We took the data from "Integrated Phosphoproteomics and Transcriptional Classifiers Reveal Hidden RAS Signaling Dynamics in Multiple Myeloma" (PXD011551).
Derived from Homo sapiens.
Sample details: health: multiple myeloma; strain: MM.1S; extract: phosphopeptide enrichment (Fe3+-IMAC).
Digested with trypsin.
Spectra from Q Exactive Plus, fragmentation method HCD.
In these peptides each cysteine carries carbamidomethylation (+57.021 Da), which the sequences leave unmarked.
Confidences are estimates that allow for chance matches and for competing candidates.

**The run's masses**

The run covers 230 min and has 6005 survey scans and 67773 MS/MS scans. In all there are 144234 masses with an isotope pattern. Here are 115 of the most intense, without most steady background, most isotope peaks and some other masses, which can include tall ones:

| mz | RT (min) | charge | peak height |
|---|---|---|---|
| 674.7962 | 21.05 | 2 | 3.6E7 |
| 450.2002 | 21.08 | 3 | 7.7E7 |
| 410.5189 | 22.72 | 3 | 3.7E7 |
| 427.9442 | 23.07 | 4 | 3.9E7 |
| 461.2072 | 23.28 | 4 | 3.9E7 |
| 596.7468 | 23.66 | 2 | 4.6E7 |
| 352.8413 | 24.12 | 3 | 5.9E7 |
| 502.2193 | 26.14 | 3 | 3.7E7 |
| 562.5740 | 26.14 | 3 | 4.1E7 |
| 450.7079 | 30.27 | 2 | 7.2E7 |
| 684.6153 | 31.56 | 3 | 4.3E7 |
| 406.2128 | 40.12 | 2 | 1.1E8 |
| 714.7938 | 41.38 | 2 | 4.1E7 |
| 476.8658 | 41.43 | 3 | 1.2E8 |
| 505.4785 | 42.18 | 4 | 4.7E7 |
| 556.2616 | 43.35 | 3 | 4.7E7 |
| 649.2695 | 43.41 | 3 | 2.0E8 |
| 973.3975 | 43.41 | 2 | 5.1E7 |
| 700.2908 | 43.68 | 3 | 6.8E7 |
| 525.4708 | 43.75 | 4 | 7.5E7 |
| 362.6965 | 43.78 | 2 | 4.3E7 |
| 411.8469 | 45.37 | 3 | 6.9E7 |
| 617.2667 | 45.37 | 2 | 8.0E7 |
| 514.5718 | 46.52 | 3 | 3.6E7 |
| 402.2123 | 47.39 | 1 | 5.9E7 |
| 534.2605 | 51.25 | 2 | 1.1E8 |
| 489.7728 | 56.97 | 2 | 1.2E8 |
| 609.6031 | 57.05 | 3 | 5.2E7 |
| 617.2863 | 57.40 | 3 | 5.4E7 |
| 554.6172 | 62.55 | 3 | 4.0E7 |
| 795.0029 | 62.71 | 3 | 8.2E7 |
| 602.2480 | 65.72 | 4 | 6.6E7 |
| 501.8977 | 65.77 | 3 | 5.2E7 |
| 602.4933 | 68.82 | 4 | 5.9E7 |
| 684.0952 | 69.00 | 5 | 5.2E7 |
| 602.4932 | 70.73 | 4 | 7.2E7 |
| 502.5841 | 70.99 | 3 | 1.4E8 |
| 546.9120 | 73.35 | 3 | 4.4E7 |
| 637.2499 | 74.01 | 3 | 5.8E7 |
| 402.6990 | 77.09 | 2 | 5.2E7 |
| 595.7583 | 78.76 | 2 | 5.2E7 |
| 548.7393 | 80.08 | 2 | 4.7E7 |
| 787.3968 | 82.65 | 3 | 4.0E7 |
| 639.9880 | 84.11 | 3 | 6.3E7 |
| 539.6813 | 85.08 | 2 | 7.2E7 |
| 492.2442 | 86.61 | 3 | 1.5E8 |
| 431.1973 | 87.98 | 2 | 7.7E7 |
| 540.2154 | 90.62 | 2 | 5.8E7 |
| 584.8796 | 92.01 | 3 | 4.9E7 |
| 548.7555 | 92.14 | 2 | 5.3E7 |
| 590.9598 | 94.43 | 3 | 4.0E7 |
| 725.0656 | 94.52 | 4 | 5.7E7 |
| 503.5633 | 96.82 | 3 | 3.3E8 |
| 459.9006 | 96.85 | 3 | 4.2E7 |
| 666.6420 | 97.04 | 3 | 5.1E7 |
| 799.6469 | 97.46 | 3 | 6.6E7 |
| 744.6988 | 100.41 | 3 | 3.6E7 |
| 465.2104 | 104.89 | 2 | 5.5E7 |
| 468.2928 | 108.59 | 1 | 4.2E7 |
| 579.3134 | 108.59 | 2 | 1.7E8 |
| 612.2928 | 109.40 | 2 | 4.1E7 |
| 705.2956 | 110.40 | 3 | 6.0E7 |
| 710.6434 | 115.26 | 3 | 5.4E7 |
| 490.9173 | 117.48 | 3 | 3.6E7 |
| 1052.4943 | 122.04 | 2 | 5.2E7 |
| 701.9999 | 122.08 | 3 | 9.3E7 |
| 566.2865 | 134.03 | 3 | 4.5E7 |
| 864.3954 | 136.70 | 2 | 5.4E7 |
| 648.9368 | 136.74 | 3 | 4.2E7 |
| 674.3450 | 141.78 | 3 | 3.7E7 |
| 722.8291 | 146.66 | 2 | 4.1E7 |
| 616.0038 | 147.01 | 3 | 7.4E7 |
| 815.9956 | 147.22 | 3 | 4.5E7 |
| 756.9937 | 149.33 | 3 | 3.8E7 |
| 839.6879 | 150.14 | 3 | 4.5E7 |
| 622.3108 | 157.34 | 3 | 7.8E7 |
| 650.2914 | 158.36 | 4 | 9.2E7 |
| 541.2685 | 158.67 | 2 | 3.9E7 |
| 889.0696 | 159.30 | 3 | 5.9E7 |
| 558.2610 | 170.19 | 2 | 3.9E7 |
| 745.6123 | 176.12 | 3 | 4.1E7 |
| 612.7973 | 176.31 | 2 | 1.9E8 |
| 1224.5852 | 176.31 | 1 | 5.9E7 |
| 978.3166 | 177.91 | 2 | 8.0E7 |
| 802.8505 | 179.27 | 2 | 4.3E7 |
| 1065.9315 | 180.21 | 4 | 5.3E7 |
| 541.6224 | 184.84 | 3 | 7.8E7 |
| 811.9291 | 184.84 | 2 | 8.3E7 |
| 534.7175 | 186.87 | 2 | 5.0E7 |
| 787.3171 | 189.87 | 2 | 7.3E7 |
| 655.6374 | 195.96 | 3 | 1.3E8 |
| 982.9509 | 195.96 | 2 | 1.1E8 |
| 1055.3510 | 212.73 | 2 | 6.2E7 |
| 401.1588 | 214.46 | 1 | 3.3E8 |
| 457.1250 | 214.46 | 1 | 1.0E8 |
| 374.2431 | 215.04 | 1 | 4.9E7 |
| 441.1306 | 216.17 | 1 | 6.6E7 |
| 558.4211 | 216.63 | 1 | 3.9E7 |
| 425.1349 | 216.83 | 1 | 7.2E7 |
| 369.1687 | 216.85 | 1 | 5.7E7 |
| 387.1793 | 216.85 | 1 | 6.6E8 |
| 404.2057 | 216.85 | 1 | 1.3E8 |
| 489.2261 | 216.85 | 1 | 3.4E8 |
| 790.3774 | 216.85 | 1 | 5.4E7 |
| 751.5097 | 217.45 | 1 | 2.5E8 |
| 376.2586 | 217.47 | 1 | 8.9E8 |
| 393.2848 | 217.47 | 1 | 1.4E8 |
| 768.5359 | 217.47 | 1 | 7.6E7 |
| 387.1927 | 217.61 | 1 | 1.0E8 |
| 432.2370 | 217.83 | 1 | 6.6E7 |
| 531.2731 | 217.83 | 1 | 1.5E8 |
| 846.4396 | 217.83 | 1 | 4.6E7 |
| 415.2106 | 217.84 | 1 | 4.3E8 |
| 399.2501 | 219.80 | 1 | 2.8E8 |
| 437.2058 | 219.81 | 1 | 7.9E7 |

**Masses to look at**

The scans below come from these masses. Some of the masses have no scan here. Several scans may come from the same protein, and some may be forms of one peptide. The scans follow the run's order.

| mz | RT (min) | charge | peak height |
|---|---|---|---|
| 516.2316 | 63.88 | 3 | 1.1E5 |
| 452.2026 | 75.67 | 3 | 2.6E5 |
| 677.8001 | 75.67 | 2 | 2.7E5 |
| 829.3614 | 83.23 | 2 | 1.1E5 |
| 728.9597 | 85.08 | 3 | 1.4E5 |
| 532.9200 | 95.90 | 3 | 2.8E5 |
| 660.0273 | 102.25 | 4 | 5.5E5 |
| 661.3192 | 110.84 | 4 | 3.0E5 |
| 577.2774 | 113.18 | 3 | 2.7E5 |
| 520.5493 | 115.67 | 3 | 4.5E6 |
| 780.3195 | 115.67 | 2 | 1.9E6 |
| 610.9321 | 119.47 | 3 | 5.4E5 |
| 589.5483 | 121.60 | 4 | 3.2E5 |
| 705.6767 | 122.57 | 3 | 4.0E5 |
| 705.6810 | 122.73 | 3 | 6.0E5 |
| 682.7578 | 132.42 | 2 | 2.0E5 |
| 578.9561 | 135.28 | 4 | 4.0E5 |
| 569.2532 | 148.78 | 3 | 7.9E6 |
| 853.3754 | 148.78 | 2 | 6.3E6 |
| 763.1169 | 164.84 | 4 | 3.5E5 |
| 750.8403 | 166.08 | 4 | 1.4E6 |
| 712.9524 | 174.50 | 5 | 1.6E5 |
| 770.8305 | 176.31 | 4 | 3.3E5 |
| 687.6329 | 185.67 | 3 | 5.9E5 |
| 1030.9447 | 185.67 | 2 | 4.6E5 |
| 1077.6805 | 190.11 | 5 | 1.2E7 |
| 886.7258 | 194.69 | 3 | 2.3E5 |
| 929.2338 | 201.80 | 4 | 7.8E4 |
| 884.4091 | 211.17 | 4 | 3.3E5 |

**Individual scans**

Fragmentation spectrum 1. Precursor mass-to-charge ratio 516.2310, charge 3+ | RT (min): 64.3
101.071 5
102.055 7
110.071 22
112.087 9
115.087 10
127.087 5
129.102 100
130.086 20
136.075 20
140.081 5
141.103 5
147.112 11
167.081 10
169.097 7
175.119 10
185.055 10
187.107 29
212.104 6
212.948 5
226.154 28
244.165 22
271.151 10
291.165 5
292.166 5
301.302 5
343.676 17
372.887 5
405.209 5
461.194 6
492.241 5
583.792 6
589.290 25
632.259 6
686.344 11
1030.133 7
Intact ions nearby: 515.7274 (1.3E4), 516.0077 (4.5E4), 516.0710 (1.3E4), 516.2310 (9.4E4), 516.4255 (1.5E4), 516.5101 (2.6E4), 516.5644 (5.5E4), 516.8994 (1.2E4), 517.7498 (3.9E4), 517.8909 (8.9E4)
Identified fragments: y1 +K = 147.112, y3 +SG = 291.165, y4 +N = 405.209, y5 +S = 492.241, y6 +P = 589.290, y7 +P = 686.344, y7 2+ = 343.676, b2 +KY = 292.166, y1-H2O = 129.102, y1-NH3 = 130.086, y2-NH3 = 187.107, Imm-Y = 136.075
Ranked matches:
1. KYSDSS(+79.97)LPPSNSGK	very weak
2. KYSDS(+79.97)SLPPSNSGK	very weak
3. KYS(+79.97)DSSLPPSNSGK	very weak
The fragments leave the site open.
Source protein: AT-rich interactive domain-containing protein 2 (ARID2, Q68CP9)

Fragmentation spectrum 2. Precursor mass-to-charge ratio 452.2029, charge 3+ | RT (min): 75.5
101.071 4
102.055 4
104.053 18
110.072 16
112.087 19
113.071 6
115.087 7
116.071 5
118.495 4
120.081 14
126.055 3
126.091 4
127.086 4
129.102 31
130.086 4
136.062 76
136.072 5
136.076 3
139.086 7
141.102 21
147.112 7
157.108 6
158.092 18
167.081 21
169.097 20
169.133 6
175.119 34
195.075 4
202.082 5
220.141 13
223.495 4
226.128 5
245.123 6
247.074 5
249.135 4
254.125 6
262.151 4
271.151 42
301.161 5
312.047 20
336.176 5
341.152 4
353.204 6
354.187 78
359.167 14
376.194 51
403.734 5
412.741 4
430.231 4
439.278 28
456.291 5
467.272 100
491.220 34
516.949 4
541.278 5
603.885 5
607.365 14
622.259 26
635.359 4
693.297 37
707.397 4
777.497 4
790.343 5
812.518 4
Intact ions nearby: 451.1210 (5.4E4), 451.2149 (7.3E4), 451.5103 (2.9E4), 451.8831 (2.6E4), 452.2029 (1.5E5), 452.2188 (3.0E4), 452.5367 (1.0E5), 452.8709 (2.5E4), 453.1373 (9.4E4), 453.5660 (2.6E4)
Identified fragments: y1 +R = 175.119, y2 +S = 262.151, y3 +N = 376.194, y4 +D = 491.220, y5 +M = 622.259, y6 +A = 693.297, y7 +P = 790.343, b2 +RN = 271.151, y1-H2O = 157.108, y1-NH3 = 158.092, y2-NH3 = 245.123, y3-NH3 = 359.167, b2-NH3 = 254.125, b3-H3PO4 = 354.187, b4-H3PO4 = 467.272, b6-H3PO4 = 635.359, int PA-CO = 141.102, int PA = 169.097, int NS = 202.082, int MD = 247.074, Imm-M = 104.053, Imm-R-NH3 = 112.087
Ranked matches:
1. RNT(+79.97)LPAMDNSR	very strong
Source protein: GRB2-associated-binding protein 2 (GAB2, Q9UQC2)

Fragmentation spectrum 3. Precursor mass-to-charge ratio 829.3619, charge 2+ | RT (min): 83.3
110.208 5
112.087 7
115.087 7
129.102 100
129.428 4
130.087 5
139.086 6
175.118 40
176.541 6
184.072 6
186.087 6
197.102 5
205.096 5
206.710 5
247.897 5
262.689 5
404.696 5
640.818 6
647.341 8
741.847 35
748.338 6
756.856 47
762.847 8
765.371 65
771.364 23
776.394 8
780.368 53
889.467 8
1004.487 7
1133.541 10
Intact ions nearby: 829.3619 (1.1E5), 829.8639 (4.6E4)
Identified fragments: y1 +R = 175.118, y6 = 647.341, y7 +E = 776.394, y8 +L = 889.467, y9 +D = 1004.487, y10 +E = 1133.541, precursor-H3PO4 2+ = 780.368, Imm-R-NH3 = 112.087
Ranked matches:
1. S(+79.97)SGGREDLESSGLQR	moderate
2. SS(+79.97)GGREDLESSGLQR	very weak
The fragments leave the site open.
Source protein: Jupiter microtubule associated homolog 1 (JPT1, Q9UK76)

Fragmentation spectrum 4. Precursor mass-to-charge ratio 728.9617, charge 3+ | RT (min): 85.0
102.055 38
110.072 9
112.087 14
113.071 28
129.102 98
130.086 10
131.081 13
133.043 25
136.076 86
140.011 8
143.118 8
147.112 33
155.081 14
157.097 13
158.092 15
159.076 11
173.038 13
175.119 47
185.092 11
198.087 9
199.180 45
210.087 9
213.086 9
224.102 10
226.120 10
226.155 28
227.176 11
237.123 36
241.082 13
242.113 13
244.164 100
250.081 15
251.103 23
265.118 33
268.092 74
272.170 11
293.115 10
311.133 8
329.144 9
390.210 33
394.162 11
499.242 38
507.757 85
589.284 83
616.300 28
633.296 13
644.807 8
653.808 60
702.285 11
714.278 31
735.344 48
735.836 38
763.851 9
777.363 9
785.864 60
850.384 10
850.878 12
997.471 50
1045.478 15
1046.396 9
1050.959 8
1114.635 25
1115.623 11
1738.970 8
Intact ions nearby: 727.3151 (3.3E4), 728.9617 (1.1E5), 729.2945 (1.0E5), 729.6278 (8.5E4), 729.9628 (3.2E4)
Identified fragments: y1 +R = 175.119, y4 +SAG = 390.210, y7 +GGE = 633.296, y10 2+ +PQR = 507.757, y11 2+ +Y = 589.284, y12 2+ +E = 653.808, y13 2+ +Y = 735.344, y14 2+ +T = 785.864, y15 2+ +E = 850.384, b2 +AS = 159.076, y1-NH3 = 158.092, y10-NH3 = 997.471, y10-NH3 2+ = 499.242, y12-H2O 2+ = 644.807, a2 = 131.081, int ETY = 394.162, Imm-E = 102.055, Imm-R-NH3 = 112.087, Imm-C(cam) = 133.043, Imm-Y = 136.076, y15 2+ M+1 = 850.878
Ranked matches:
1. ASS(+79.97)CETYEYPQRGGESAGR	moderate
2. AS(+79.97)SCETYEYPQRGGESAGR	very weak
The fragments leave the site open.
Source protein: GRB2-associated-binding protein 2 (GAB2, Q9UQC2)

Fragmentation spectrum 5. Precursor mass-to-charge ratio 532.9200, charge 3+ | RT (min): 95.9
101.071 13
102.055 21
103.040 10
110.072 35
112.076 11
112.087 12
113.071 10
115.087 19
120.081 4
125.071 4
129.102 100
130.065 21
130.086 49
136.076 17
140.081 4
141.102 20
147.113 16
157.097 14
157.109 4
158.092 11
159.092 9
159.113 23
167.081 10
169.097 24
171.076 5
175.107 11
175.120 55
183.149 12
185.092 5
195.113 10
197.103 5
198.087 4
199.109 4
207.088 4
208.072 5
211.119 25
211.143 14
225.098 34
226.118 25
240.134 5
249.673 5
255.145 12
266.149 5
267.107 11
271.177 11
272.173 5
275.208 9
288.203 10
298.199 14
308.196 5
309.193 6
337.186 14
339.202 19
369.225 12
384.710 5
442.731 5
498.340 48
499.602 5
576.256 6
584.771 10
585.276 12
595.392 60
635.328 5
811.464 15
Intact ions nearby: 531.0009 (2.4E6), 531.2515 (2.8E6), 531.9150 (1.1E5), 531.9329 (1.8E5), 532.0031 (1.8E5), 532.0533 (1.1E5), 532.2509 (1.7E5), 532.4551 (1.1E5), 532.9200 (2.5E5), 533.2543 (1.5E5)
Identified fragments: y1 +R = 175.120, y2 +L = 288.203, y4 +PL = 498.340, y4 2+ = 249.673, y5 +P = 595.392, y5 2+ = 298.199, y7 +SE = 811.464, y1-H2O = 157.109, y1-NH3 = 158.092, y2-NH3 = 271.177, b2-H3PO4 = 185.092, int PPL = 308.196, Imm-Q = 101.071, Imm-E = 102.055, Imm-R-NH3 = 112.087
Ranked matches:
1. TT(+79.97)SQCKSEPPLLR	weak
2. TTS(+79.97)QCKSEPPLLR	very weak
3. T(+79.97)TSQCKSEPPLLR	very weak
The fragments leave the site open.
Source protein: Uridine-cytidine kinase-like 1 (UCKL1, Q9NWZ5)

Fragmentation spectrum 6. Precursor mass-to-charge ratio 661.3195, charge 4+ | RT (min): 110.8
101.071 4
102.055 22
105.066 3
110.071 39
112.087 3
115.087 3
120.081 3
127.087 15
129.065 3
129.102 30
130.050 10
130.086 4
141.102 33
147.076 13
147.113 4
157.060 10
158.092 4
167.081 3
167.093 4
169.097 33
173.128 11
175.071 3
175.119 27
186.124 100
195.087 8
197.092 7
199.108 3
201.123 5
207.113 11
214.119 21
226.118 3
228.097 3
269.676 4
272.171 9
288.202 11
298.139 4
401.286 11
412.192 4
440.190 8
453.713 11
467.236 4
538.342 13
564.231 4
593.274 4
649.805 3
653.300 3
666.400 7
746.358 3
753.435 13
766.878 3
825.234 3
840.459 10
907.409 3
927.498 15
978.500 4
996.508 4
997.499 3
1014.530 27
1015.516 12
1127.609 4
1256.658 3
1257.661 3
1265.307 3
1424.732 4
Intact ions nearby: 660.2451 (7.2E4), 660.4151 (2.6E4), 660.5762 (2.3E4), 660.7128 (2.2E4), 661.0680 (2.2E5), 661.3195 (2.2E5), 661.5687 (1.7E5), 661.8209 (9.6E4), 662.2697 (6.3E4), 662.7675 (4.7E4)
Identified fragments: y1 +R = 175.119, y2 +L = 288.202, y3 +L = 401.286, y4 +H = 538.342, y4 2+ = 269.676, y5 +Q = 666.400, y6 +S = 753.435, y7 +S = 840.459, y8 +S = 927.498, y9 +S = 1014.530, y10 +L = 1127.609, y11 +E = 1256.658, b2 +NV = 214.119, b7 = 653.300, y1-NH3 = 158.092, y9-NH3 = 997.499, b2-NH3 = 197.092, a2 = 186.124, int AG = 129.065, int PA-CO = 141.102, int SS-CO = 147.076, int SS-H2O = 157.060, int GH-CO = 167.093, int PA = 169.097, int LS-CO = 173.128, int SS = 175.071, int GH = 195.087, int LS = 201.123, int PAE = 298.139, int SSQH = 440.190, Imm-Q = 101.071, Imm-E = 102.055, Imm-H = 110.071, Imm-R-NH3 = 112.087, y11 M+1 = 1257.661
Ranked matches:
1. NVSSAGHGPRSS(+79.97)PAELSSSSQHLLR at M+1	moderate
2. NVSSAGHGPRS(+79.97)SPAELSSSSQHLLR at M+1	very weak
The fragments leave the site open.
Source protein: GRB2-associated-binding protein 2 (GAB2, Q9UQC2)

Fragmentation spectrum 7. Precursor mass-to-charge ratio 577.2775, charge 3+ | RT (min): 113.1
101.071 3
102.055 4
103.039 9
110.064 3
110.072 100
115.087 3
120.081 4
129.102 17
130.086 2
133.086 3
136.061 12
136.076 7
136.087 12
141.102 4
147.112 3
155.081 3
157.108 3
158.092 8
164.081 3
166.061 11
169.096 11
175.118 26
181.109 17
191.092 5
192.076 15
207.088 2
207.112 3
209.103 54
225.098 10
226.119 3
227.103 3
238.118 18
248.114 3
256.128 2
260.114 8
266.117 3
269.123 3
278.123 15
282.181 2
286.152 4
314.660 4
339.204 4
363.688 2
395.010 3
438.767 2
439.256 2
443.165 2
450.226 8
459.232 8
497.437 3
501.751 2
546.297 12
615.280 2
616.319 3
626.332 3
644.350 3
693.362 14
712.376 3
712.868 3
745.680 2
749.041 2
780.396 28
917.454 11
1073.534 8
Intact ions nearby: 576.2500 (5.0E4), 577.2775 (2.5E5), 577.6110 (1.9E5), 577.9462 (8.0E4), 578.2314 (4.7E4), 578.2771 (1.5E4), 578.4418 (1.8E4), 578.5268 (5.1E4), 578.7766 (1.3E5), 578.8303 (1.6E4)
Identified fragments: y1 +R = 175.118, y5 = 546.297, y6 +F = 693.362, y7 +S = 780.396, y8 +H = 917.454, y8 2+ = 459.232, y10 +GV = 1073.534, b2 +AH = 209.103, y1-H2O = 157.108, y1-NH3 = 158.092, y2-NH3 = 286.152, y8-H2O 2+ = 450.226, y14-H3PO4 2+ = 712.376, b2-H2O = 191.092, b3-H3PO4 = 278.123, b7-H3PO4 = 616.319, a2 = 181.109, int PA-CO = 141.102, int PA = 169.096, int HS-H2O = 207.088, int HS = 225.098, int PAL = 282.181, int PALG = 339.204, Imm-Q = 101.071, Imm-H = 110.072, Imm-F = 120.081
Ranked matches:
1. AHS(+79.97)PALGVHSFSGVQR	very strong
Source protein: Anaphase-promoting complex subunit 1 (ANAPC1, Q9H1A4)

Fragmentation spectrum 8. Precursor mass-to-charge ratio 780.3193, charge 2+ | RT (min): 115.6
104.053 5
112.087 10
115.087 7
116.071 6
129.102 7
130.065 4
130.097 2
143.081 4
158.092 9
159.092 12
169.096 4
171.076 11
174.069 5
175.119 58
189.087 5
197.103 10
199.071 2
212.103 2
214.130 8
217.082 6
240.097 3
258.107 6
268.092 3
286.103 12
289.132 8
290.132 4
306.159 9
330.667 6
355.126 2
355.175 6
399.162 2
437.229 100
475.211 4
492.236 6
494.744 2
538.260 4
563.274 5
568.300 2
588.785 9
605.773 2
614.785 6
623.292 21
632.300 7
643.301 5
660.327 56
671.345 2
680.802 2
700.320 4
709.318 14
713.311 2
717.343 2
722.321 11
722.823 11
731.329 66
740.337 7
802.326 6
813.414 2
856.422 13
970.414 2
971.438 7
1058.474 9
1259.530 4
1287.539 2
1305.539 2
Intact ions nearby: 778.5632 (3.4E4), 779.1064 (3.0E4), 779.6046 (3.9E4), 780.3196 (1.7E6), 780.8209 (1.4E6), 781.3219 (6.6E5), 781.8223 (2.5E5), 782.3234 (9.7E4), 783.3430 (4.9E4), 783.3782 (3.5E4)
Identified fragments: y1 +R = 175.119, y2 +M = 306.159, y3 +W = 492.236, y4 +A = 563.274, y5 +P = 660.327, y7 2+ +GR = 437.229, y8 2+ +D = 494.744, y9 2+ +S = 538.260, y10 2+ +T = 588.785, b2 +TD = 217.082, y1-NH3 = 158.092, y2-NH3 = 289.132, y3-NH3 = 475.211, y5-NH3 = 643.301, y7-NH3 = 856.422, y8-NH3 = 971.438, y9-NH3 = 1058.474, y11-H3PO4 2+ = 623.292, y12-H3PO4 2+ = 680.802, b2-H2O = 199.071, b3-H3PO4 = 286.103, b8-H3PO4 = 802.326, b10-H3PO4 = 970.414, b12-H3PO4 = 1287.539, a2 = 189.087, precursor-H3PO4 2+ = 731.329, int PA = 169.096, int GR = 214.130, int PAW = 355.175, Imm-M = 104.053, Imm-R-NH3 = 112.087, Imm-W = 159.092
Ranked matches:
1. TDS(+79.97)TSDGRPAWMR	very strong
Source protein: Cytoplasmic dynein 1 heavy chain 1 (DYNC1H1, Q14204)

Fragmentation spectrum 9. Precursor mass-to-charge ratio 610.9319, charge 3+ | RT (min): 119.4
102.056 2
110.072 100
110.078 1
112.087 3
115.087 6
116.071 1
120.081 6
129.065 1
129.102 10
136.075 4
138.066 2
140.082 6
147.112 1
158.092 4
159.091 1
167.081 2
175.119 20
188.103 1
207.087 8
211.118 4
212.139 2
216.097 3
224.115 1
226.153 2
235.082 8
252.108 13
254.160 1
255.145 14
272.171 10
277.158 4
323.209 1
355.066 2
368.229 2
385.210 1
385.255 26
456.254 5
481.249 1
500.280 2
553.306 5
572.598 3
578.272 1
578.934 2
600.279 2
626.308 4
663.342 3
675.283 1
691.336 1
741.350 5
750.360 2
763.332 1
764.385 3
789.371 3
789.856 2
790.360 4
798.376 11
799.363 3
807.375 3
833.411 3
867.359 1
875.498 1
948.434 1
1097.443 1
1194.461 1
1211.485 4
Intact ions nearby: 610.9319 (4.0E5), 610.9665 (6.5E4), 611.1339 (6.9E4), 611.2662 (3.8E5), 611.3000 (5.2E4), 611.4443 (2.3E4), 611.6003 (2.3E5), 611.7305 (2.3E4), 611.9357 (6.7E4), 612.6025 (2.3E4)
Identified fragments: y1 +R = 175.119, y2 +P = 272.171, y3 +L = 385.255, y4 +D = 500.280, y5 +Y = 663.342, y6 +T = 764.385, b2 +HN = 252.108, y1-NH3 = 158.092, y2-H2O = 254.160, y2-NH3 = 255.145, y3-NH3 = 368.229, y7-H3PO4 = 833.411, y8-H3PO4 = 948.434, y10-H3PO4 2+ = 626.308, y12-H3PO4 2+ = 741.350, y13-H3PO4 2+ = 798.376, b2-NH3 = 235.082, a2 = 224.115, precursor-H3PO4 3+ = 578.272, int NT-CO = 188.103, int NT = 216.097, Imm-E = 102.056, Imm-H = 110.072, Imm-R-NH3 = 112.087, Imm-F = 120.081, Imm-Y = 136.075
Ranked matches:
1. HNTEFRDS(+79.97)TYDLPR	strong
2. HNTEFRDST(+79.97)YDLPR	very weak
The fragments leave the site open.
Source protein: GRB2-associated-binding protein 2 (GAB2, Q9UQC2)

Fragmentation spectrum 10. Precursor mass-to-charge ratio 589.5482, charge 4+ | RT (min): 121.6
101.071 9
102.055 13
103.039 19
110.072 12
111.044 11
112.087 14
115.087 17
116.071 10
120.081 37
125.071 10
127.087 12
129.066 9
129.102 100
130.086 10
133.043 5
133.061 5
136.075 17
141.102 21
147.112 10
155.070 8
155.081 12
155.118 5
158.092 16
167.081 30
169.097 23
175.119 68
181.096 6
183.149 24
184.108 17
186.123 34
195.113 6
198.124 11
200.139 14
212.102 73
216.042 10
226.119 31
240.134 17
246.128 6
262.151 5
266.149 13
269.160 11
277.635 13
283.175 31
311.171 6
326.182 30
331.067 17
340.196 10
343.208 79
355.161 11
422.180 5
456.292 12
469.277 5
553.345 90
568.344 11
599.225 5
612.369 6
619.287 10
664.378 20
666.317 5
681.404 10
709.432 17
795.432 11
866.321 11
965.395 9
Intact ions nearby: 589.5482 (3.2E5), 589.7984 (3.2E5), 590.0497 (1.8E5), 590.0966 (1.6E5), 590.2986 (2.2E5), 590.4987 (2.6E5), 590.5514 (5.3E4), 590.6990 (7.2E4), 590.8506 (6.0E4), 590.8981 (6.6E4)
Identified fragments: y1 +R = 175.119, y3 +PA = 343.208, y4 +L = 456.292, y5 +P = 553.345, y6 +Q = 681.404, b2 +KA = 200.139, b6 = 666.317, y1-NH3 = 158.092, y3-NH3 = 326.182, y6-NH3 = 664.378, b3-H3PO4 = 269.160, b5-H3PO4 = 469.277, b6-H3PO4 = 568.344, int GPG = 212.102, int AGP = 226.119, int PGK = 283.175, int GPGK = 340.196, int PQE = 355.161, Imm-Q = 101.071, Imm-E = 102.055, Imm-R-NH3 = 112.087
Ranked matches:
1. KAS(+79.97)LSVAGPGKPQEEDQPLPAR	weak
2. KASLS(+79.97)VAGPGKPQEEDQPLPAR	very weak
The fragments leave the site open.
Source protein: Serine/threonine-protein kinase Nek4 (NEK4, P51957)

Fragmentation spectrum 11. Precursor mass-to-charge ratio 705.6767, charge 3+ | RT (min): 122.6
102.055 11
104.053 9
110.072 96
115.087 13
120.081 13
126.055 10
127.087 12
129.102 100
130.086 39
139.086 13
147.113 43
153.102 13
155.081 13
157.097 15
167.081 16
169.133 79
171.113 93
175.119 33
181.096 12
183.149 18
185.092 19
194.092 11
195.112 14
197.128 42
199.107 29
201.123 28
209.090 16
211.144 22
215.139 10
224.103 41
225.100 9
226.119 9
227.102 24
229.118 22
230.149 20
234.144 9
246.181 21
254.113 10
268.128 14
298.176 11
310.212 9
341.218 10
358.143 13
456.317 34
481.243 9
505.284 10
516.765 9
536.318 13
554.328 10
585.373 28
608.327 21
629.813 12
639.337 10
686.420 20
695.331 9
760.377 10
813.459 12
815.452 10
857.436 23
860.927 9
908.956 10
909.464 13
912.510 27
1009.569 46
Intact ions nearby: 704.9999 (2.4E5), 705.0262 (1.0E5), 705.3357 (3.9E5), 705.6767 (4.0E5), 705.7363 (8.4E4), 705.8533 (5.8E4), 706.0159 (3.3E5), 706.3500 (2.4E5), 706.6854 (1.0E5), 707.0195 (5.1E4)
Identified fragments: y1 +K = 147.113, y2 +V = 246.181, y4 +PL = 456.317, y7 +PEM = 813.459, y12 2+ = 639.337, y1-H2O = 129.102, y1-NH3 = 130.086, b2-H2O = 155.081, Imm-E = 102.055, Imm-M = 104.053, Imm-H = 110.072
Ranked matches:
1. ATS(+79.97)PSKSVAHGQAPEMPLVK	very weak
2. AT(+79.97)SPSKSVAHGQAPEMPLVK	very weak
3. ATSPS(+79.97)KSVAHGQAPEMPLVK	very weak
4. ATSPSKS(+79.97)VAHGQAPEMPLVK	very weak
The fragments leave the site open.
Source protein: Lysine-rich nucleolar protein 1 (KNOP1, Q1ED39)

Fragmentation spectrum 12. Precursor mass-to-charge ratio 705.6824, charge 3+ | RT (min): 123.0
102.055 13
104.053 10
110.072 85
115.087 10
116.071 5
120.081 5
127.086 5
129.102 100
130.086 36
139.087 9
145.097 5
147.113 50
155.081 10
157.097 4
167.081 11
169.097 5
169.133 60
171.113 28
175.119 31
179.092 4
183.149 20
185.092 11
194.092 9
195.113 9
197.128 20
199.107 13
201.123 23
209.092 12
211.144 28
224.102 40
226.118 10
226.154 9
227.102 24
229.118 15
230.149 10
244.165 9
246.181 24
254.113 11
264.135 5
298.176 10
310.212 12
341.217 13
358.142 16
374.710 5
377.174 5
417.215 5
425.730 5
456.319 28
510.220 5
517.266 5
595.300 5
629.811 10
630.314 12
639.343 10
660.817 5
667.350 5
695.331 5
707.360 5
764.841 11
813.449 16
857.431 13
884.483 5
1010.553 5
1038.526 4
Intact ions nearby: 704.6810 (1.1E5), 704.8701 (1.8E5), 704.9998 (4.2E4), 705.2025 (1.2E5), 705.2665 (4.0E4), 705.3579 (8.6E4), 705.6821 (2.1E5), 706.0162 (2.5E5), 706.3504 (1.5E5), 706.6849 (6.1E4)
Identified fragments: y1 +K = 147.113, y2 +V = 246.181, y4 +PL = 456.319, y7 +PEM = 813.449, y8 +A = 884.483, y12 2+ = 639.343, b15 2+ = 764.841, y1-H2O = 129.102, y1-NH3 = 130.086, y11-NH3 2+ = 595.300, b2-H2O = 155.081, a2 = 145.097, int PLV = 310.212, int PEM = 358.142, int PEMPLV = 667.350, Imm-E = 102.055, Imm-M = 104.053, Imm-H = 110.072
Ranked matches:
1. ATS(+79.97)PSKSVAHGQAPEMPLVK	weak
2. AT(+79.97)SPSKSVAHGQAPEMPLVK	very weak
3. ATSPS(+79.97)KSVAHGQAPEMPLVK	very weak
4. ATSPSKS(+79.97)VAHGQAPEMPLVK	very weak
The fragments leave the site open.
Source protein: Lysine-rich nucleolar protein 1 (KNOP1, Q1ED39)

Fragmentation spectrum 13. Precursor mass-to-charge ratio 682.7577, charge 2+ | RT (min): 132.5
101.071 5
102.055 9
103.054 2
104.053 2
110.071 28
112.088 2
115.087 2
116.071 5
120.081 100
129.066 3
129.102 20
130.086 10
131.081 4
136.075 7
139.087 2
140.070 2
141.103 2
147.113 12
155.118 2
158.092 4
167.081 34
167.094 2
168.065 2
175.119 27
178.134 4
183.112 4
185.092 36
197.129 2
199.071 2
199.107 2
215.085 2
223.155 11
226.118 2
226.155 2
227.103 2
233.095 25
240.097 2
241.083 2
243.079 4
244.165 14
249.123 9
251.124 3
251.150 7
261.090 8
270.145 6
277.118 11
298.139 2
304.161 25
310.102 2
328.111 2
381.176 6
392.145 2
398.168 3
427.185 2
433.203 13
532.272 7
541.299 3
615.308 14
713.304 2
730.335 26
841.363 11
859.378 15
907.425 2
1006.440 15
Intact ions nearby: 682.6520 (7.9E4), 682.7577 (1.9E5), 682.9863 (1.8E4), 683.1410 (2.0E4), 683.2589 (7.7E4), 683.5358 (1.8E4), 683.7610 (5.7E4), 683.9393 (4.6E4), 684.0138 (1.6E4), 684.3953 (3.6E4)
Identified fragments: y1 +R = 175.119, y2 +E = 304.161, y3 +E = 433.203, y4 +V = 532.272, b2 +EM = 261.090, y1-NH3 = 158.092, y5-H3PO4 = 615.308, y6-H3PO4 = 730.335, y7-H3PO4 = 859.378, y8-H3PO4 = 1006.440, b2-H2O = 243.079, a1 = 102.055, a2 = 233.095, int FE-CO = 249.123, int FE = 277.118, int FED = 392.145, Imm-M = 104.053, Imm-R-NH3 = 112.088, Imm-F = 120.081
Ranked matches:
1. EMFEDT(+79.97)VEER	very strong
Source protein: Histone-binding protein RBBP7 (RBBP7, Q16576)

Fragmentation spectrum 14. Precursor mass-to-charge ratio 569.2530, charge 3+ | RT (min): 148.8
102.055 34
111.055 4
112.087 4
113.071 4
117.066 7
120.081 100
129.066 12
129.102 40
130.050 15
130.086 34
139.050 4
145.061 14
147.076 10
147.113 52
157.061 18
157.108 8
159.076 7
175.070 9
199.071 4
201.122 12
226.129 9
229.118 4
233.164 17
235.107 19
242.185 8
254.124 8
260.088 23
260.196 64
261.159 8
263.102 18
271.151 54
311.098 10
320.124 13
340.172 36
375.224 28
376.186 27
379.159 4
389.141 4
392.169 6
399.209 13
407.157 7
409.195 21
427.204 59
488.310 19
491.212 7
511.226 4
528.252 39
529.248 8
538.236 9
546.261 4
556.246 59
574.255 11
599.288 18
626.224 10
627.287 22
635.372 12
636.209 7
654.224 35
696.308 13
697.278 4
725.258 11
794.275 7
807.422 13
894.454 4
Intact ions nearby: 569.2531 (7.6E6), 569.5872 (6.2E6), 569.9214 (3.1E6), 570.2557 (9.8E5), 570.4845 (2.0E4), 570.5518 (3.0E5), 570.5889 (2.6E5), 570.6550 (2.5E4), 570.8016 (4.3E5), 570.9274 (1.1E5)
Identified fragments: y1 +K = 147.113, y2 +L = 260.196, y3 +D = 375.224, y4 +L = 488.310, y5 +F = 635.372, y7 +GD = 807.422, y8 +S = 894.454, b2 +RN = 271.151, b5 +S(+79.97)SE = 654.224, b6 +A = 725.258, y1-H2O = 129.102, y1-NH3 = 130.086, y2-H2O = 242.185, b2-NH3 = 254.124, b3-H3PO4 = 340.172, b4-H3PO4 = 427.204, b5-H3PO4 = 556.246, b5-H2O = 636.209, b6-H3PO4 = 627.287, b7-H2O = 794.275, a5 = 626.224, int SG-CO = 117.066, int SG = 145.061, int SS-CO = 147.076, int SS-H2O = 157.061, int AS = 159.076, int SS = 175.070, int LD-CO = 201.122, int LD = 229.118, int FL-CO = 233.164, int DF-CO = 235.107, int SGD = 260.088, int FL = 261.159, int DF = 263.102, int GDF = 320.124, int DFL = 376.186, int SGDF = 407.157, int DFLD = 491.212, Imm-E = 102.055, Imm-R-NH3 = 112.087, Imm-F = 120.081
Ranked matches:
1. RNS(+79.97)SEASSGDFLDLK	strong
Source protein: Jupiter microtubule associated homolog 1 (JPT1, Q9UK76)

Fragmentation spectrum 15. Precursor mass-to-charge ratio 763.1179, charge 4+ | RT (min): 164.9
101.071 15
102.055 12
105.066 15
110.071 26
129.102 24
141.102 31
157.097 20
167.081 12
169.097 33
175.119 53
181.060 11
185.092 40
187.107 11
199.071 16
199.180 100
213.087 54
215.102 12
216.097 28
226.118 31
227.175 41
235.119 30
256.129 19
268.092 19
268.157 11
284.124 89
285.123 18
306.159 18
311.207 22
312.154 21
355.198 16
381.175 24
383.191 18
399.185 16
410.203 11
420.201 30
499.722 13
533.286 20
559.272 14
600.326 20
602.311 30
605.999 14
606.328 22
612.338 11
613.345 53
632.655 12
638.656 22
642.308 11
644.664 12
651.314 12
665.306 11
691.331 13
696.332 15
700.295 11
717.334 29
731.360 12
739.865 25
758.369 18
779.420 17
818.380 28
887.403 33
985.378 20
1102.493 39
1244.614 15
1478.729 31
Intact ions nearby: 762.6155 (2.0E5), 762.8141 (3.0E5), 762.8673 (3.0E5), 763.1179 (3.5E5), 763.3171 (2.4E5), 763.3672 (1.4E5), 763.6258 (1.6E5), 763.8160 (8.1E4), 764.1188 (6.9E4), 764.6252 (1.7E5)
Identified fragments: y1 +R = 175.119, y6 = 758.369, y11 = 1244.614, y12 2+ +H = 691.331, y13 +P = 1478.729, y13 2+ = 739.865, b2 +VD = 215.102, y13-NH3 2+ = 731.360, b3-H2O = 284.124, b4-H2O = 383.191, a2 = 187.107, int PAG = 226.118, int APS = 256.129, int VPD = 312.154, int DSVP = 399.185, int PSPAG = 410.203, Imm-Q = 101.071, Imm-H = 110.071
Ranked matches:
1. VDSVPDVS(+79.97)PAPSPAGIPHGSQTIGNHFQR at M+2	very weak
2. VDS(+79.97)VPDVSPAPSPAGIPHGSQTIGNHFQR at M+2	very weak
3. VDSVPDVSPAPS(+79.97)PAGIPHGSQTIGNHFQR at M+2	very weak
The fragments leave the site open.
Source protein: AT-rich interactive domain-containing protein 2 (ARID2, Q68CP9), if the peptide is right

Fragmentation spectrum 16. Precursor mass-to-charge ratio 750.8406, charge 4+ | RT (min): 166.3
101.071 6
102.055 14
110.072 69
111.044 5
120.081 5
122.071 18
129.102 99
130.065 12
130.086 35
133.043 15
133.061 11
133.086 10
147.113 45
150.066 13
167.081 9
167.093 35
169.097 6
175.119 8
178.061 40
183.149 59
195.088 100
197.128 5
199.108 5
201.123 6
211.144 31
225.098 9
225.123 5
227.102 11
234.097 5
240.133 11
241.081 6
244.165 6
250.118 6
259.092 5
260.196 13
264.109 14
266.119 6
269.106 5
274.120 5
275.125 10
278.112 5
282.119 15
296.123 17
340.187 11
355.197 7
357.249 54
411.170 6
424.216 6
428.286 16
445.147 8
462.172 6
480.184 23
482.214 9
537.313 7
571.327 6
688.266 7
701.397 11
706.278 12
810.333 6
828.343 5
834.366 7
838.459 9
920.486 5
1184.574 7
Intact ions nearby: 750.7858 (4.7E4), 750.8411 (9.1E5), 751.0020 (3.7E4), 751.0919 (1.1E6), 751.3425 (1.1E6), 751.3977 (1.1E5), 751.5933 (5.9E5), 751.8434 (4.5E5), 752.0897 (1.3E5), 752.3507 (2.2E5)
Identified fragments: y1 +K = 147.113, y2 +L = 260.196, y3 +P = 357.249, y4 +A = 428.286, y6 +SW = 701.397, y7 +H = 838.459, b2 +GH = 195.088, b3 +S = 282.119, y1-H2O = 129.102, y1-NH3 = 130.086, b3-H2O = 264.109, b5-H3PO4 = 480.184, b7-H3PO4 = 706.278, b8-H3PO4 = 834.366, a2 = 167.093, int AP = 169.097, int PL-CO = 183.149, int PE-CO = 199.108, int LS = 201.123, int PL = 211.144, int HS = 225.098, int PE = 227.102, int MH = 269.106, int CL = 274.120, int PLE = 340.187, int PEK = 355.197, int HSWA = 482.214, Imm-Q = 101.071, Imm-E = 102.055, Imm-H = 110.072, Imm-C(cam) = 133.043
Ranked matches:
1. GHSES(+79.97)PEKPLEGNTCLSQMHSWAPLK	strong
Source protein: Sorting nexin-29 (SNX29, Q8TEQ0)

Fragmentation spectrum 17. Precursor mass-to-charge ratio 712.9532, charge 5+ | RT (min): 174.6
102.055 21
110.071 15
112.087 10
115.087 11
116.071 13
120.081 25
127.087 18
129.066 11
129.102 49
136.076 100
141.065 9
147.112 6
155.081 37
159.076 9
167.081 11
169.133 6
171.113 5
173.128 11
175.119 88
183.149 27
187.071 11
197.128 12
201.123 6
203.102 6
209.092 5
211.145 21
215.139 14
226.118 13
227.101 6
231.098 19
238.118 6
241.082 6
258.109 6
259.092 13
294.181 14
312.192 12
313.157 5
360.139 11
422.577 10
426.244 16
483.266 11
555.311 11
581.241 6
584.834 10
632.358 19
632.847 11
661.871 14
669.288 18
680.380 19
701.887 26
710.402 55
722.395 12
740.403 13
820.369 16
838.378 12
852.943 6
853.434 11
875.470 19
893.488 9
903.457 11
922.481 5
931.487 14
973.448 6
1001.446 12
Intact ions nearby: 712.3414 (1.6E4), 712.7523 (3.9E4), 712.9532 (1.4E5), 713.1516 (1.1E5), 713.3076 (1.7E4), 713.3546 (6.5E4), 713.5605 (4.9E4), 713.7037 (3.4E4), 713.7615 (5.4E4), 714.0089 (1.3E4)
Identified fragments: y1 +R = 175.119, y10 2+ = 584.834, y11 3+ +P = 422.577, y12 2+ +G = 661.871, y13 2+ +P = 710.402, b5 = 581.241, b8 +LSG = 838.378, b9 +Y = 1001.446, y13-NH3 2+ = 701.887, y18-NH3 2+ = 922.481, b3-H3PO4 = 313.157, b4-H3PO4 = 426.244, b5-H3PO4 = 483.266, b8-H3PO4 = 740.403, b8-H2O = 820.369, b9-H3PO4 = 903.457, a9 = 973.448, int PLT-H2O = 294.181, int PLT = 312.192, int TEE = 360.139, Imm-E = 102.055, Imm-R-NH3 = 112.087, Imm-Y = 136.076
Ranked matches:
1. RSS(+79.97)LGLSGYPLTEEEPGTGEPGPGGPYPRPLRR at M+1	weak
2. RS(+79.97)SLGLSGYPLTEEEPGTGEPGPGGPYPRPLRR at M+1	weak
The fragments leave the site open.
Source protein: EF-hand calcium-binding domain-containing protein 4B (CRACR2A, Q9BSW2)

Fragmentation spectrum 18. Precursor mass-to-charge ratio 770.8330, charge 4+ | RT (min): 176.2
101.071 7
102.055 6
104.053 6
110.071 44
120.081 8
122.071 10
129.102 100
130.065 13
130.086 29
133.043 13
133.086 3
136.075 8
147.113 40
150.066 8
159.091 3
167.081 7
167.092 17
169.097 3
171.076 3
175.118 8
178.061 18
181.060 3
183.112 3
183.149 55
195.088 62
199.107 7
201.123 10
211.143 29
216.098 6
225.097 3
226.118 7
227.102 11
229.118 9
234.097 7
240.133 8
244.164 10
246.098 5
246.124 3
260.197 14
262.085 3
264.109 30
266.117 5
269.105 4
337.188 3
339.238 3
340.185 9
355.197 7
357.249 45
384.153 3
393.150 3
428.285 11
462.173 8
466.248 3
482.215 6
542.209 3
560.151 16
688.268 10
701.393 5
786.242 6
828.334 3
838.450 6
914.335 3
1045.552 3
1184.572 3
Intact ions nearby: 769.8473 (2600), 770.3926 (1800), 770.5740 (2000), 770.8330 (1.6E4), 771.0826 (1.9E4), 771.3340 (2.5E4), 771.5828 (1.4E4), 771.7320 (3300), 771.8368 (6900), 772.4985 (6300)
Relative to scan 16, the neutral mass is about 79.97 Da heavier. The peaks in common include scan 16's b2, y1, y2, y3, y4, y6 and y7.
Identified fragments: y1 +K = 147.113, y2 +L = 260.197, y3 +P = 357.249, y4 +A = 428.285, y6 +SW = 701.393, y7 +H = 838.450, y10 +SQM = 1184.572, b2 +GH = 195.088, y1-H2O = 129.102, y1-NH3 = 130.086, y3-H2O = 339.238, b3-H3PO4 = 264.109, b4-H3PO4 = 393.150, b5-H3PO4 = 560.151, b7-H3PO4 = 786.242, b8-H3PO4 = 914.335, a2 = 167.092, int AP = 169.097, int LS-H2O = 183.112, int PL-CO = 183.149, int PE-CO = 199.107, int LS = 201.123, int PL = 211.143, int NT = 216.098, int HS = 225.097, int PE = 227.102, int TC = 262.085, int MH = 269.105, int PEK-H2O = 337.188, int PLE = 340.185, int PEK = 355.197, int HSWA = 482.215, Imm-Q = 101.071, Imm-E = 102.055, Imm-M = 104.053, Imm-H = 110.071, Imm-C(cam) = 133.043, Imm-W = 159.091
Ranked matches:
1. GHS(+79.97)ES(+79.97)PEKPLEGNTCLSQMHSWAPLK	strong
Source protein: Sorting nexin-29 (SNX29, Q8TEQ0)

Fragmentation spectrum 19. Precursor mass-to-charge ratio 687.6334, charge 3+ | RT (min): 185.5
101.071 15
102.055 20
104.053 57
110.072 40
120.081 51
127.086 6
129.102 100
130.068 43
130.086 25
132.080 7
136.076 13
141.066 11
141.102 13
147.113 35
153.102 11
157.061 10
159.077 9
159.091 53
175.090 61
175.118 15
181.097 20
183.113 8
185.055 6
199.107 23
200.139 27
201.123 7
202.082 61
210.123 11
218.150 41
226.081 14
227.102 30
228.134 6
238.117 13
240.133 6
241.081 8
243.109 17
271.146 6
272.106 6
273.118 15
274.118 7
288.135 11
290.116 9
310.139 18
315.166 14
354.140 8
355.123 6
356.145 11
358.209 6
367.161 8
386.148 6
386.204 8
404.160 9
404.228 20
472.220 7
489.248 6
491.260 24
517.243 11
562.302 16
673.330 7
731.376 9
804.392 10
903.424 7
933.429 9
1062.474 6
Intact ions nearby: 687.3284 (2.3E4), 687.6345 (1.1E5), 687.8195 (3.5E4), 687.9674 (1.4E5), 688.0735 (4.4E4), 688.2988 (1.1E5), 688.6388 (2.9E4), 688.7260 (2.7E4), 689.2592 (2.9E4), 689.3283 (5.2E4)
Identified fragments: y1 +K = 147.113, y2 +A = 218.150, y3 +W = 404.228, y4 +S = 491.260, y5 +A = 562.302, y7 +NQ = 804.392, y8 +E = 933.429, y9 +E = 1062.474, b3 +MAS = 290.116, b4 +N = 404.160, b5 +I = 517.243, y1-H2O = 129.102, y1-NH3 = 130.086, y2-H2O = 200.139, y2-NH3 = 201.123, y6-NH3 = 673.330, b3-H2O = 272.106, b4-H2O = 386.148, a2 = 175.090, a5 = 489.248, int ASN = 273.118, int SNI = 315.166, int PEE = 356.145, int ASNI = 386.204, Imm-Q = 101.071, Imm-E = 102.055, Imm-M = 104.053, Imm-F = 120.081, Imm-W = 159.091
Ranked matches:
1. MASNIFGT(+79.97)PEENQASWAK	very strong
Source protein: Jupiter microtubule associated homolog 1 (JPT1, Q9UK76)

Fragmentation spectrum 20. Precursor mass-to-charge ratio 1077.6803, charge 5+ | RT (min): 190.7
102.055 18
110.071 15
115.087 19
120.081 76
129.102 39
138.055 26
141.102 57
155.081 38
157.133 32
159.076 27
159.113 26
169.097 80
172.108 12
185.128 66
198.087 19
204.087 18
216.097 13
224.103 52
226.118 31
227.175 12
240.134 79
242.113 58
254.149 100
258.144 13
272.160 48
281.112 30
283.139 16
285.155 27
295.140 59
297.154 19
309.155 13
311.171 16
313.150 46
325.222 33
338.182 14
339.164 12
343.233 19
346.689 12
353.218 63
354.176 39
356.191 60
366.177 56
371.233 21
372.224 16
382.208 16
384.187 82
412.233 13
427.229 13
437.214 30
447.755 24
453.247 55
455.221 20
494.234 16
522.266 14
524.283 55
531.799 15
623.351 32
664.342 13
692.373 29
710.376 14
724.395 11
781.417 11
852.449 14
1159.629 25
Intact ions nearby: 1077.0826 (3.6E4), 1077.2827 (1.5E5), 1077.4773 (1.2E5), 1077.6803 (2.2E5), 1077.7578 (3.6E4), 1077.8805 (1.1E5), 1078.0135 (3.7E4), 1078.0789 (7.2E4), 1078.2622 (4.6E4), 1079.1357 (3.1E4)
Identified fragments: none made
Ranked matches: no reliable match

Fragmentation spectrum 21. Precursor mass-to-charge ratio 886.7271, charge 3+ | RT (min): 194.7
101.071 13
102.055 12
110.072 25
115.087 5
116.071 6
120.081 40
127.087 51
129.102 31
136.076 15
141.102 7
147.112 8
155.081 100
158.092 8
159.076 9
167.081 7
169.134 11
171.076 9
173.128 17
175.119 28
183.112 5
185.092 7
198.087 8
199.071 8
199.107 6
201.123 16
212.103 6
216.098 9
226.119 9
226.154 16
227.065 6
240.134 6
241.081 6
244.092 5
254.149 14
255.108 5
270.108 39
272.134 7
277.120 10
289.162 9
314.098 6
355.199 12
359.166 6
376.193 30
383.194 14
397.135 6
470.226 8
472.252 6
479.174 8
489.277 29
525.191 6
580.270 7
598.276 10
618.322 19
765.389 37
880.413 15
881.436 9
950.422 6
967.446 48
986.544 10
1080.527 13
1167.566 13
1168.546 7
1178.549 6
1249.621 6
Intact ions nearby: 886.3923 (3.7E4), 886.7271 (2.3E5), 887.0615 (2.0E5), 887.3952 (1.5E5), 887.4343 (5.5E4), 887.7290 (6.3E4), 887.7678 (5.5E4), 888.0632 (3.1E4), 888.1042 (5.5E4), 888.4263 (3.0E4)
Identified fragments: y1 +R = 175.119, y2 +N = 289.162, y3 +S = 376.193, y4 +I = 489.277, y5 +E = 618.322, y6 +F = 765.389, y6 2+ = 383.194, y7 +D = 880.413, y8 +S = 967.446, y9 +L = 1080.527, y10 +S = 1167.566, b2 +GP = 155.081, b3 +V = 254.149, y1-NH3 = 158.092, y2-NH3 = 272.134, y3-NH3 = 359.166, y4-NH3 = 472.252, y8-NH3 = 950.422, a2 = 127.087, a3 = 226.154, int SL-CO = 173.128, int SL-H2O = 183.112, int QS-H2O = 198.087, int SL = 201.123, int QS = 216.098, int DQ = 244.092, int PGD = 270.108, int FE = 277.120, int SDFE = 479.174, Imm-Q = 101.071, Imm-E = 102.055, Imm-F = 120.081
Ranked matches:
1. GPVPGDLS(+79.97)QTSEDQSLSDFEISNR	weak
2. GPVPGDLSQTS(+79.97)EDQSLSDFEISNR	very weak
3. GPVPGDLSQT(+79.97)SEDQSLSDFEISNR	very weak
The fragments leave the site open.
Source protein: Sorting nexin-29 (SNX29, Q8TEQ0)

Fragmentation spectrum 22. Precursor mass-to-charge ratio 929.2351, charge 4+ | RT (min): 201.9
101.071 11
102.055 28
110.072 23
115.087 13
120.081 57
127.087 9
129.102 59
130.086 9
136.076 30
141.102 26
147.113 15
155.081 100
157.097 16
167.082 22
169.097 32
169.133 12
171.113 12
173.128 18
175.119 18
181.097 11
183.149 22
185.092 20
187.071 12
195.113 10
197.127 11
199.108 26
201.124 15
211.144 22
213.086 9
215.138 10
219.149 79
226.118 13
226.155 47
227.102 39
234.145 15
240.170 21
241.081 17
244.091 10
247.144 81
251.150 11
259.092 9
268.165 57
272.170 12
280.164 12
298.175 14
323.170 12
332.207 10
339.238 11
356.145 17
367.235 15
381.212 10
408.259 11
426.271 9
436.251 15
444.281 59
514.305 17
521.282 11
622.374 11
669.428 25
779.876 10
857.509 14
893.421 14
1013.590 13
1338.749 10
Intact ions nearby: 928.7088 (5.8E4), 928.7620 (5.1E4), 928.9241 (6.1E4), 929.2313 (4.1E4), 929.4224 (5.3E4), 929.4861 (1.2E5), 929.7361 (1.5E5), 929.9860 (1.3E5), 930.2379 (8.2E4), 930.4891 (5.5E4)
Identified fragments: y1 +K = 147.113, y2 +S = 234.145, y4 +PL = 444.281, y6 +PK = 669.428, y8 +ST = 857.509, y10 +GV = 1013.590, b2 +VF = 247.144, b5 +IPG = 514.305, y1-H2O = 129.102, y1-NH3 = 130.086, y4-H2O = 426.271, a2 = 219.149, int IPG = 268.165, int PLS-H2O = 280.164, int PLS = 298.175, int KPL = 339.238, Imm-F = 120.081
Ranked matches:
1. VFIPGLPAPS(+79.97)LTMSNTMPRPSTPLDGVSTPKPLSK	very weak
2. VFIPGLPAPSLTMS(+79.97)NTMPRPSTPLDGVSTPKPLSK	very weak
3. VFIPGLPAPSLTMSNTMPRPST(+79.97)PLDGVSTPKPLSK	very weak
4. VFIPGLPAPSLT(+79.97)MSNTMPRPSTPLDGVSTPKPLSK	very weak
The fragments leave the site open.
Source protein: Anaphase-promoting complex subunit 1 (ANAPC1, Q9H1A4), if the peptide is right

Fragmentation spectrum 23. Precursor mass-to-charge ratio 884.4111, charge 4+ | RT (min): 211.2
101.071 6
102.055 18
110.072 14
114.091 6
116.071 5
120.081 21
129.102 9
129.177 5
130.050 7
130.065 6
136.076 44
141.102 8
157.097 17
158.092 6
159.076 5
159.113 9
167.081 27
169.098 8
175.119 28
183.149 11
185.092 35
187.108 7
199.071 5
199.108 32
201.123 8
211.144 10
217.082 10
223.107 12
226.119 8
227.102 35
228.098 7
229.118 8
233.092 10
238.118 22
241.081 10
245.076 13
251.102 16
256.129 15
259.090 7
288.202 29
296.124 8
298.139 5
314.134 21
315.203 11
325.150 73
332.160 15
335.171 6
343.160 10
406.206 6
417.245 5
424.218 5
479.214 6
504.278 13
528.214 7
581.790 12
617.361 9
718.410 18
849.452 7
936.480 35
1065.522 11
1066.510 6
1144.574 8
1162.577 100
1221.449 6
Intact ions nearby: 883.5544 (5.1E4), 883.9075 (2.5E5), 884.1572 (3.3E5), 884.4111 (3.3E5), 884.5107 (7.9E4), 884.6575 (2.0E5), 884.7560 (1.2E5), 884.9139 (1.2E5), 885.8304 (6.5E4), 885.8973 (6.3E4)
Identified fragments: y1 +R = 175.119, y2 +L = 288.202, y3 +E = 417.245, y4 +S = 504.278, y5 +I = 617.361, y6 +T = 718.410, y7 +M = 849.452, y8 +S = 936.480, y9 +E = 1065.522, y10 +P = 1162.577, y10 2+ = 581.790, b2 +YS = 251.102, b4 +VE = 479.214, y1-NH3 = 158.092, y10-H2O = 1144.574, b2-H2O = 233.092, b3-H2O = 332.160, b12-H3PO4 = 1221.449, a2 = 223.107, int PS-CO = 157.097, int AS = 159.076, int SV-CO = 159.113, int PS-H2O = 167.081, int SV-H2O = 169.098, int PL-CO = 183.149, int PS = 185.092, int SV = 187.108, int ES-H2O = 199.071, int PE-CO = 199.108, int LS = 201.123, int PL = 211.144, int ES = 217.082, int PE = 227.102, int VE = 229.118, int PSA-H2O = 238.118, int PSA = 256.129, int PES-H2O = 296.124, int PES = 314.134, int PSAS = 343.160, Imm-E = 102.055, Imm-H = 110.072, Imm-Y = 136.076
Ranked matches:
1. YSVEASS(+79.97)PGHGS(+79.97)PLSSLLPSASVPESMTISELR at M+2	weak
2. YSVEAS(+79.97)SPGHGS(+79.97)PLSSLLPSASVPESMTISELR at M+2	very weak
3. YSVEAS(+79.97)S(+79.97)PGHGSPLSSLLPSASVPESMTISELR at M+2	very weak
The fragments leave the site open.
Source protein: Sorting nexin-29 (SNX29, Q8TEQ0), if the peptide is right

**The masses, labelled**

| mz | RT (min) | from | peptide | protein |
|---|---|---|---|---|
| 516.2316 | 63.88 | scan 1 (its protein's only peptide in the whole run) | KYSDSS(+79.97)LPPSNSGK (site uncertain) | ARID2 (rests on one peptide) |
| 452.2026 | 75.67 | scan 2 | RNT(+79.97)LPAMDNSR | GAB2 |
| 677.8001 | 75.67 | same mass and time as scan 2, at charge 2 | RNT(+79.97)LPAMDNSR | GAB2 |
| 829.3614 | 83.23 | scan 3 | S(+79.97)SGGREDLESSGLQR (site uncertain) | JPT1 |
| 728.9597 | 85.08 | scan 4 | ASS(+79.97)CETYEYPQRGGESAGR (site uncertain) | GAB2 |
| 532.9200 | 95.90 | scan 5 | TT(+79.97)SQCKSEPPLLR (site uncertain) | UCKL1 |
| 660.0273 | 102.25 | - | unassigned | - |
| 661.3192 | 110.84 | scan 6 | NVSSAGHGPRSS(+79.97)PAELSSSSQHLLR at M+1 (site uncertain) | GAB2 |
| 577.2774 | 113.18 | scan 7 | AHS(+79.97)PALGVHSFSGVQR | ANAPC1 |
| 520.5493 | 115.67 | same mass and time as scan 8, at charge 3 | TDS(+79.97)TSDGRPAWMR | DYNC1H1 |
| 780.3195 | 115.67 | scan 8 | TDS(+79.97)TSDGRPAWMR | DYNC1H1 |
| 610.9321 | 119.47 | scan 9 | HNTEFRDS(+79.97)TYDLPR (site uncertain) | GAB2 |
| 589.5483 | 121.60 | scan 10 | KAS(+79.97)LSVAGPGKPQEEDQPLPAR (site uncertain) | NEK4 |
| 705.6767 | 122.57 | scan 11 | ATS(+79.97)PSKSVAHGQAPEMPLVK (site uncertain) | KNOP1 |
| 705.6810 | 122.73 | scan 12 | ATS(+79.97)PSKSVAHGQAPEMPLVK (site uncertain) | KNOP1 |
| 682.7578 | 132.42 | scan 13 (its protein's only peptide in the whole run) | EMFEDT(+79.97)VEER | RBBP7 (rests on one peptide) |
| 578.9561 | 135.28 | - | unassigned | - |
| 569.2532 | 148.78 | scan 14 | RNS(+79.97)SEASSGDFLDLK | JPT1 |
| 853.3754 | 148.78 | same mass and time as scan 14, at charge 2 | RNS(+79.97)SEASSGDFLDLK | JPT1 |
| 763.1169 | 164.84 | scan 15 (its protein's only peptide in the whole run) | VDSVPDVS(+79.97)PAPSPAGIPHGSQTIGNHFQR at M+2 (only a guess) | ARID2, if the peptide is right (rests on one peptide) |
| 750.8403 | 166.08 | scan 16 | GHSES(+79.97)PEKPLEGNTCLSQMHSWAPLK | SNX29 |
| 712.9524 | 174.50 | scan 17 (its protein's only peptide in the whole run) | RSS(+79.97)LGLSGYPLTEEEPGTGEPGPGGPYPRPLRR at M+1 (site uncertain) | CRACR2A (rests on one peptide) |
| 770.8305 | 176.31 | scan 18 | GHS(+79.97)ES(+79.97)PEKPLEGNTCLSQMHSWAPLK | SNX29 |
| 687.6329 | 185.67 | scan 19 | MASNIFGT(+79.97)PEENQASWAK | JPT1 |
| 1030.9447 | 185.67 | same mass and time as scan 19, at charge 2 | MASNIFGT(+79.97)PEENQASWAK | JPT1 |
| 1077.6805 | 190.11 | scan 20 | unassigned | - |
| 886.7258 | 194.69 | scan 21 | GPVPGDLS(+79.97)QTSEDQSLSDFEISNR (site uncertain) | SNX29 |
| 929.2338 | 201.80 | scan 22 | VFIPGLPAPS(+79.97)LTMSNTMPRPSTPLDGVSTPKPLSK (only a guess) | ANAPC1, if the peptide is right |
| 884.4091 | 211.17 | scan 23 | YSVEASS(+79.97)PGHGS(+79.97)PLSSLLPSASVPESMTISELR at M+2 (only a guess) | SNX29, if the peptide is right |

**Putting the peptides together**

- Scans 2, 4, 6 and 9: 4 peptides of GRB2-associated-binding protein 2 (GAB2, Q9UQC2). These scans cover residues 130-154, 257-270, 389-399 and 403-421 of its 676 residues.
- Scans 3, 14 and 19: 3 peptides of Jupiter microtubule associated homolog 1 (JPT1, Q9UK76). These scans cover residues 47-64 and 70-99 of its 154 residues.
- Scans 16, 18 and 21: 2 peptides of Sorting nexin-29 (SNX29, Q8TEQ0). These scans cover residues 368-393 and 632-655 of its 813 residues. Scan 23 may belong here too.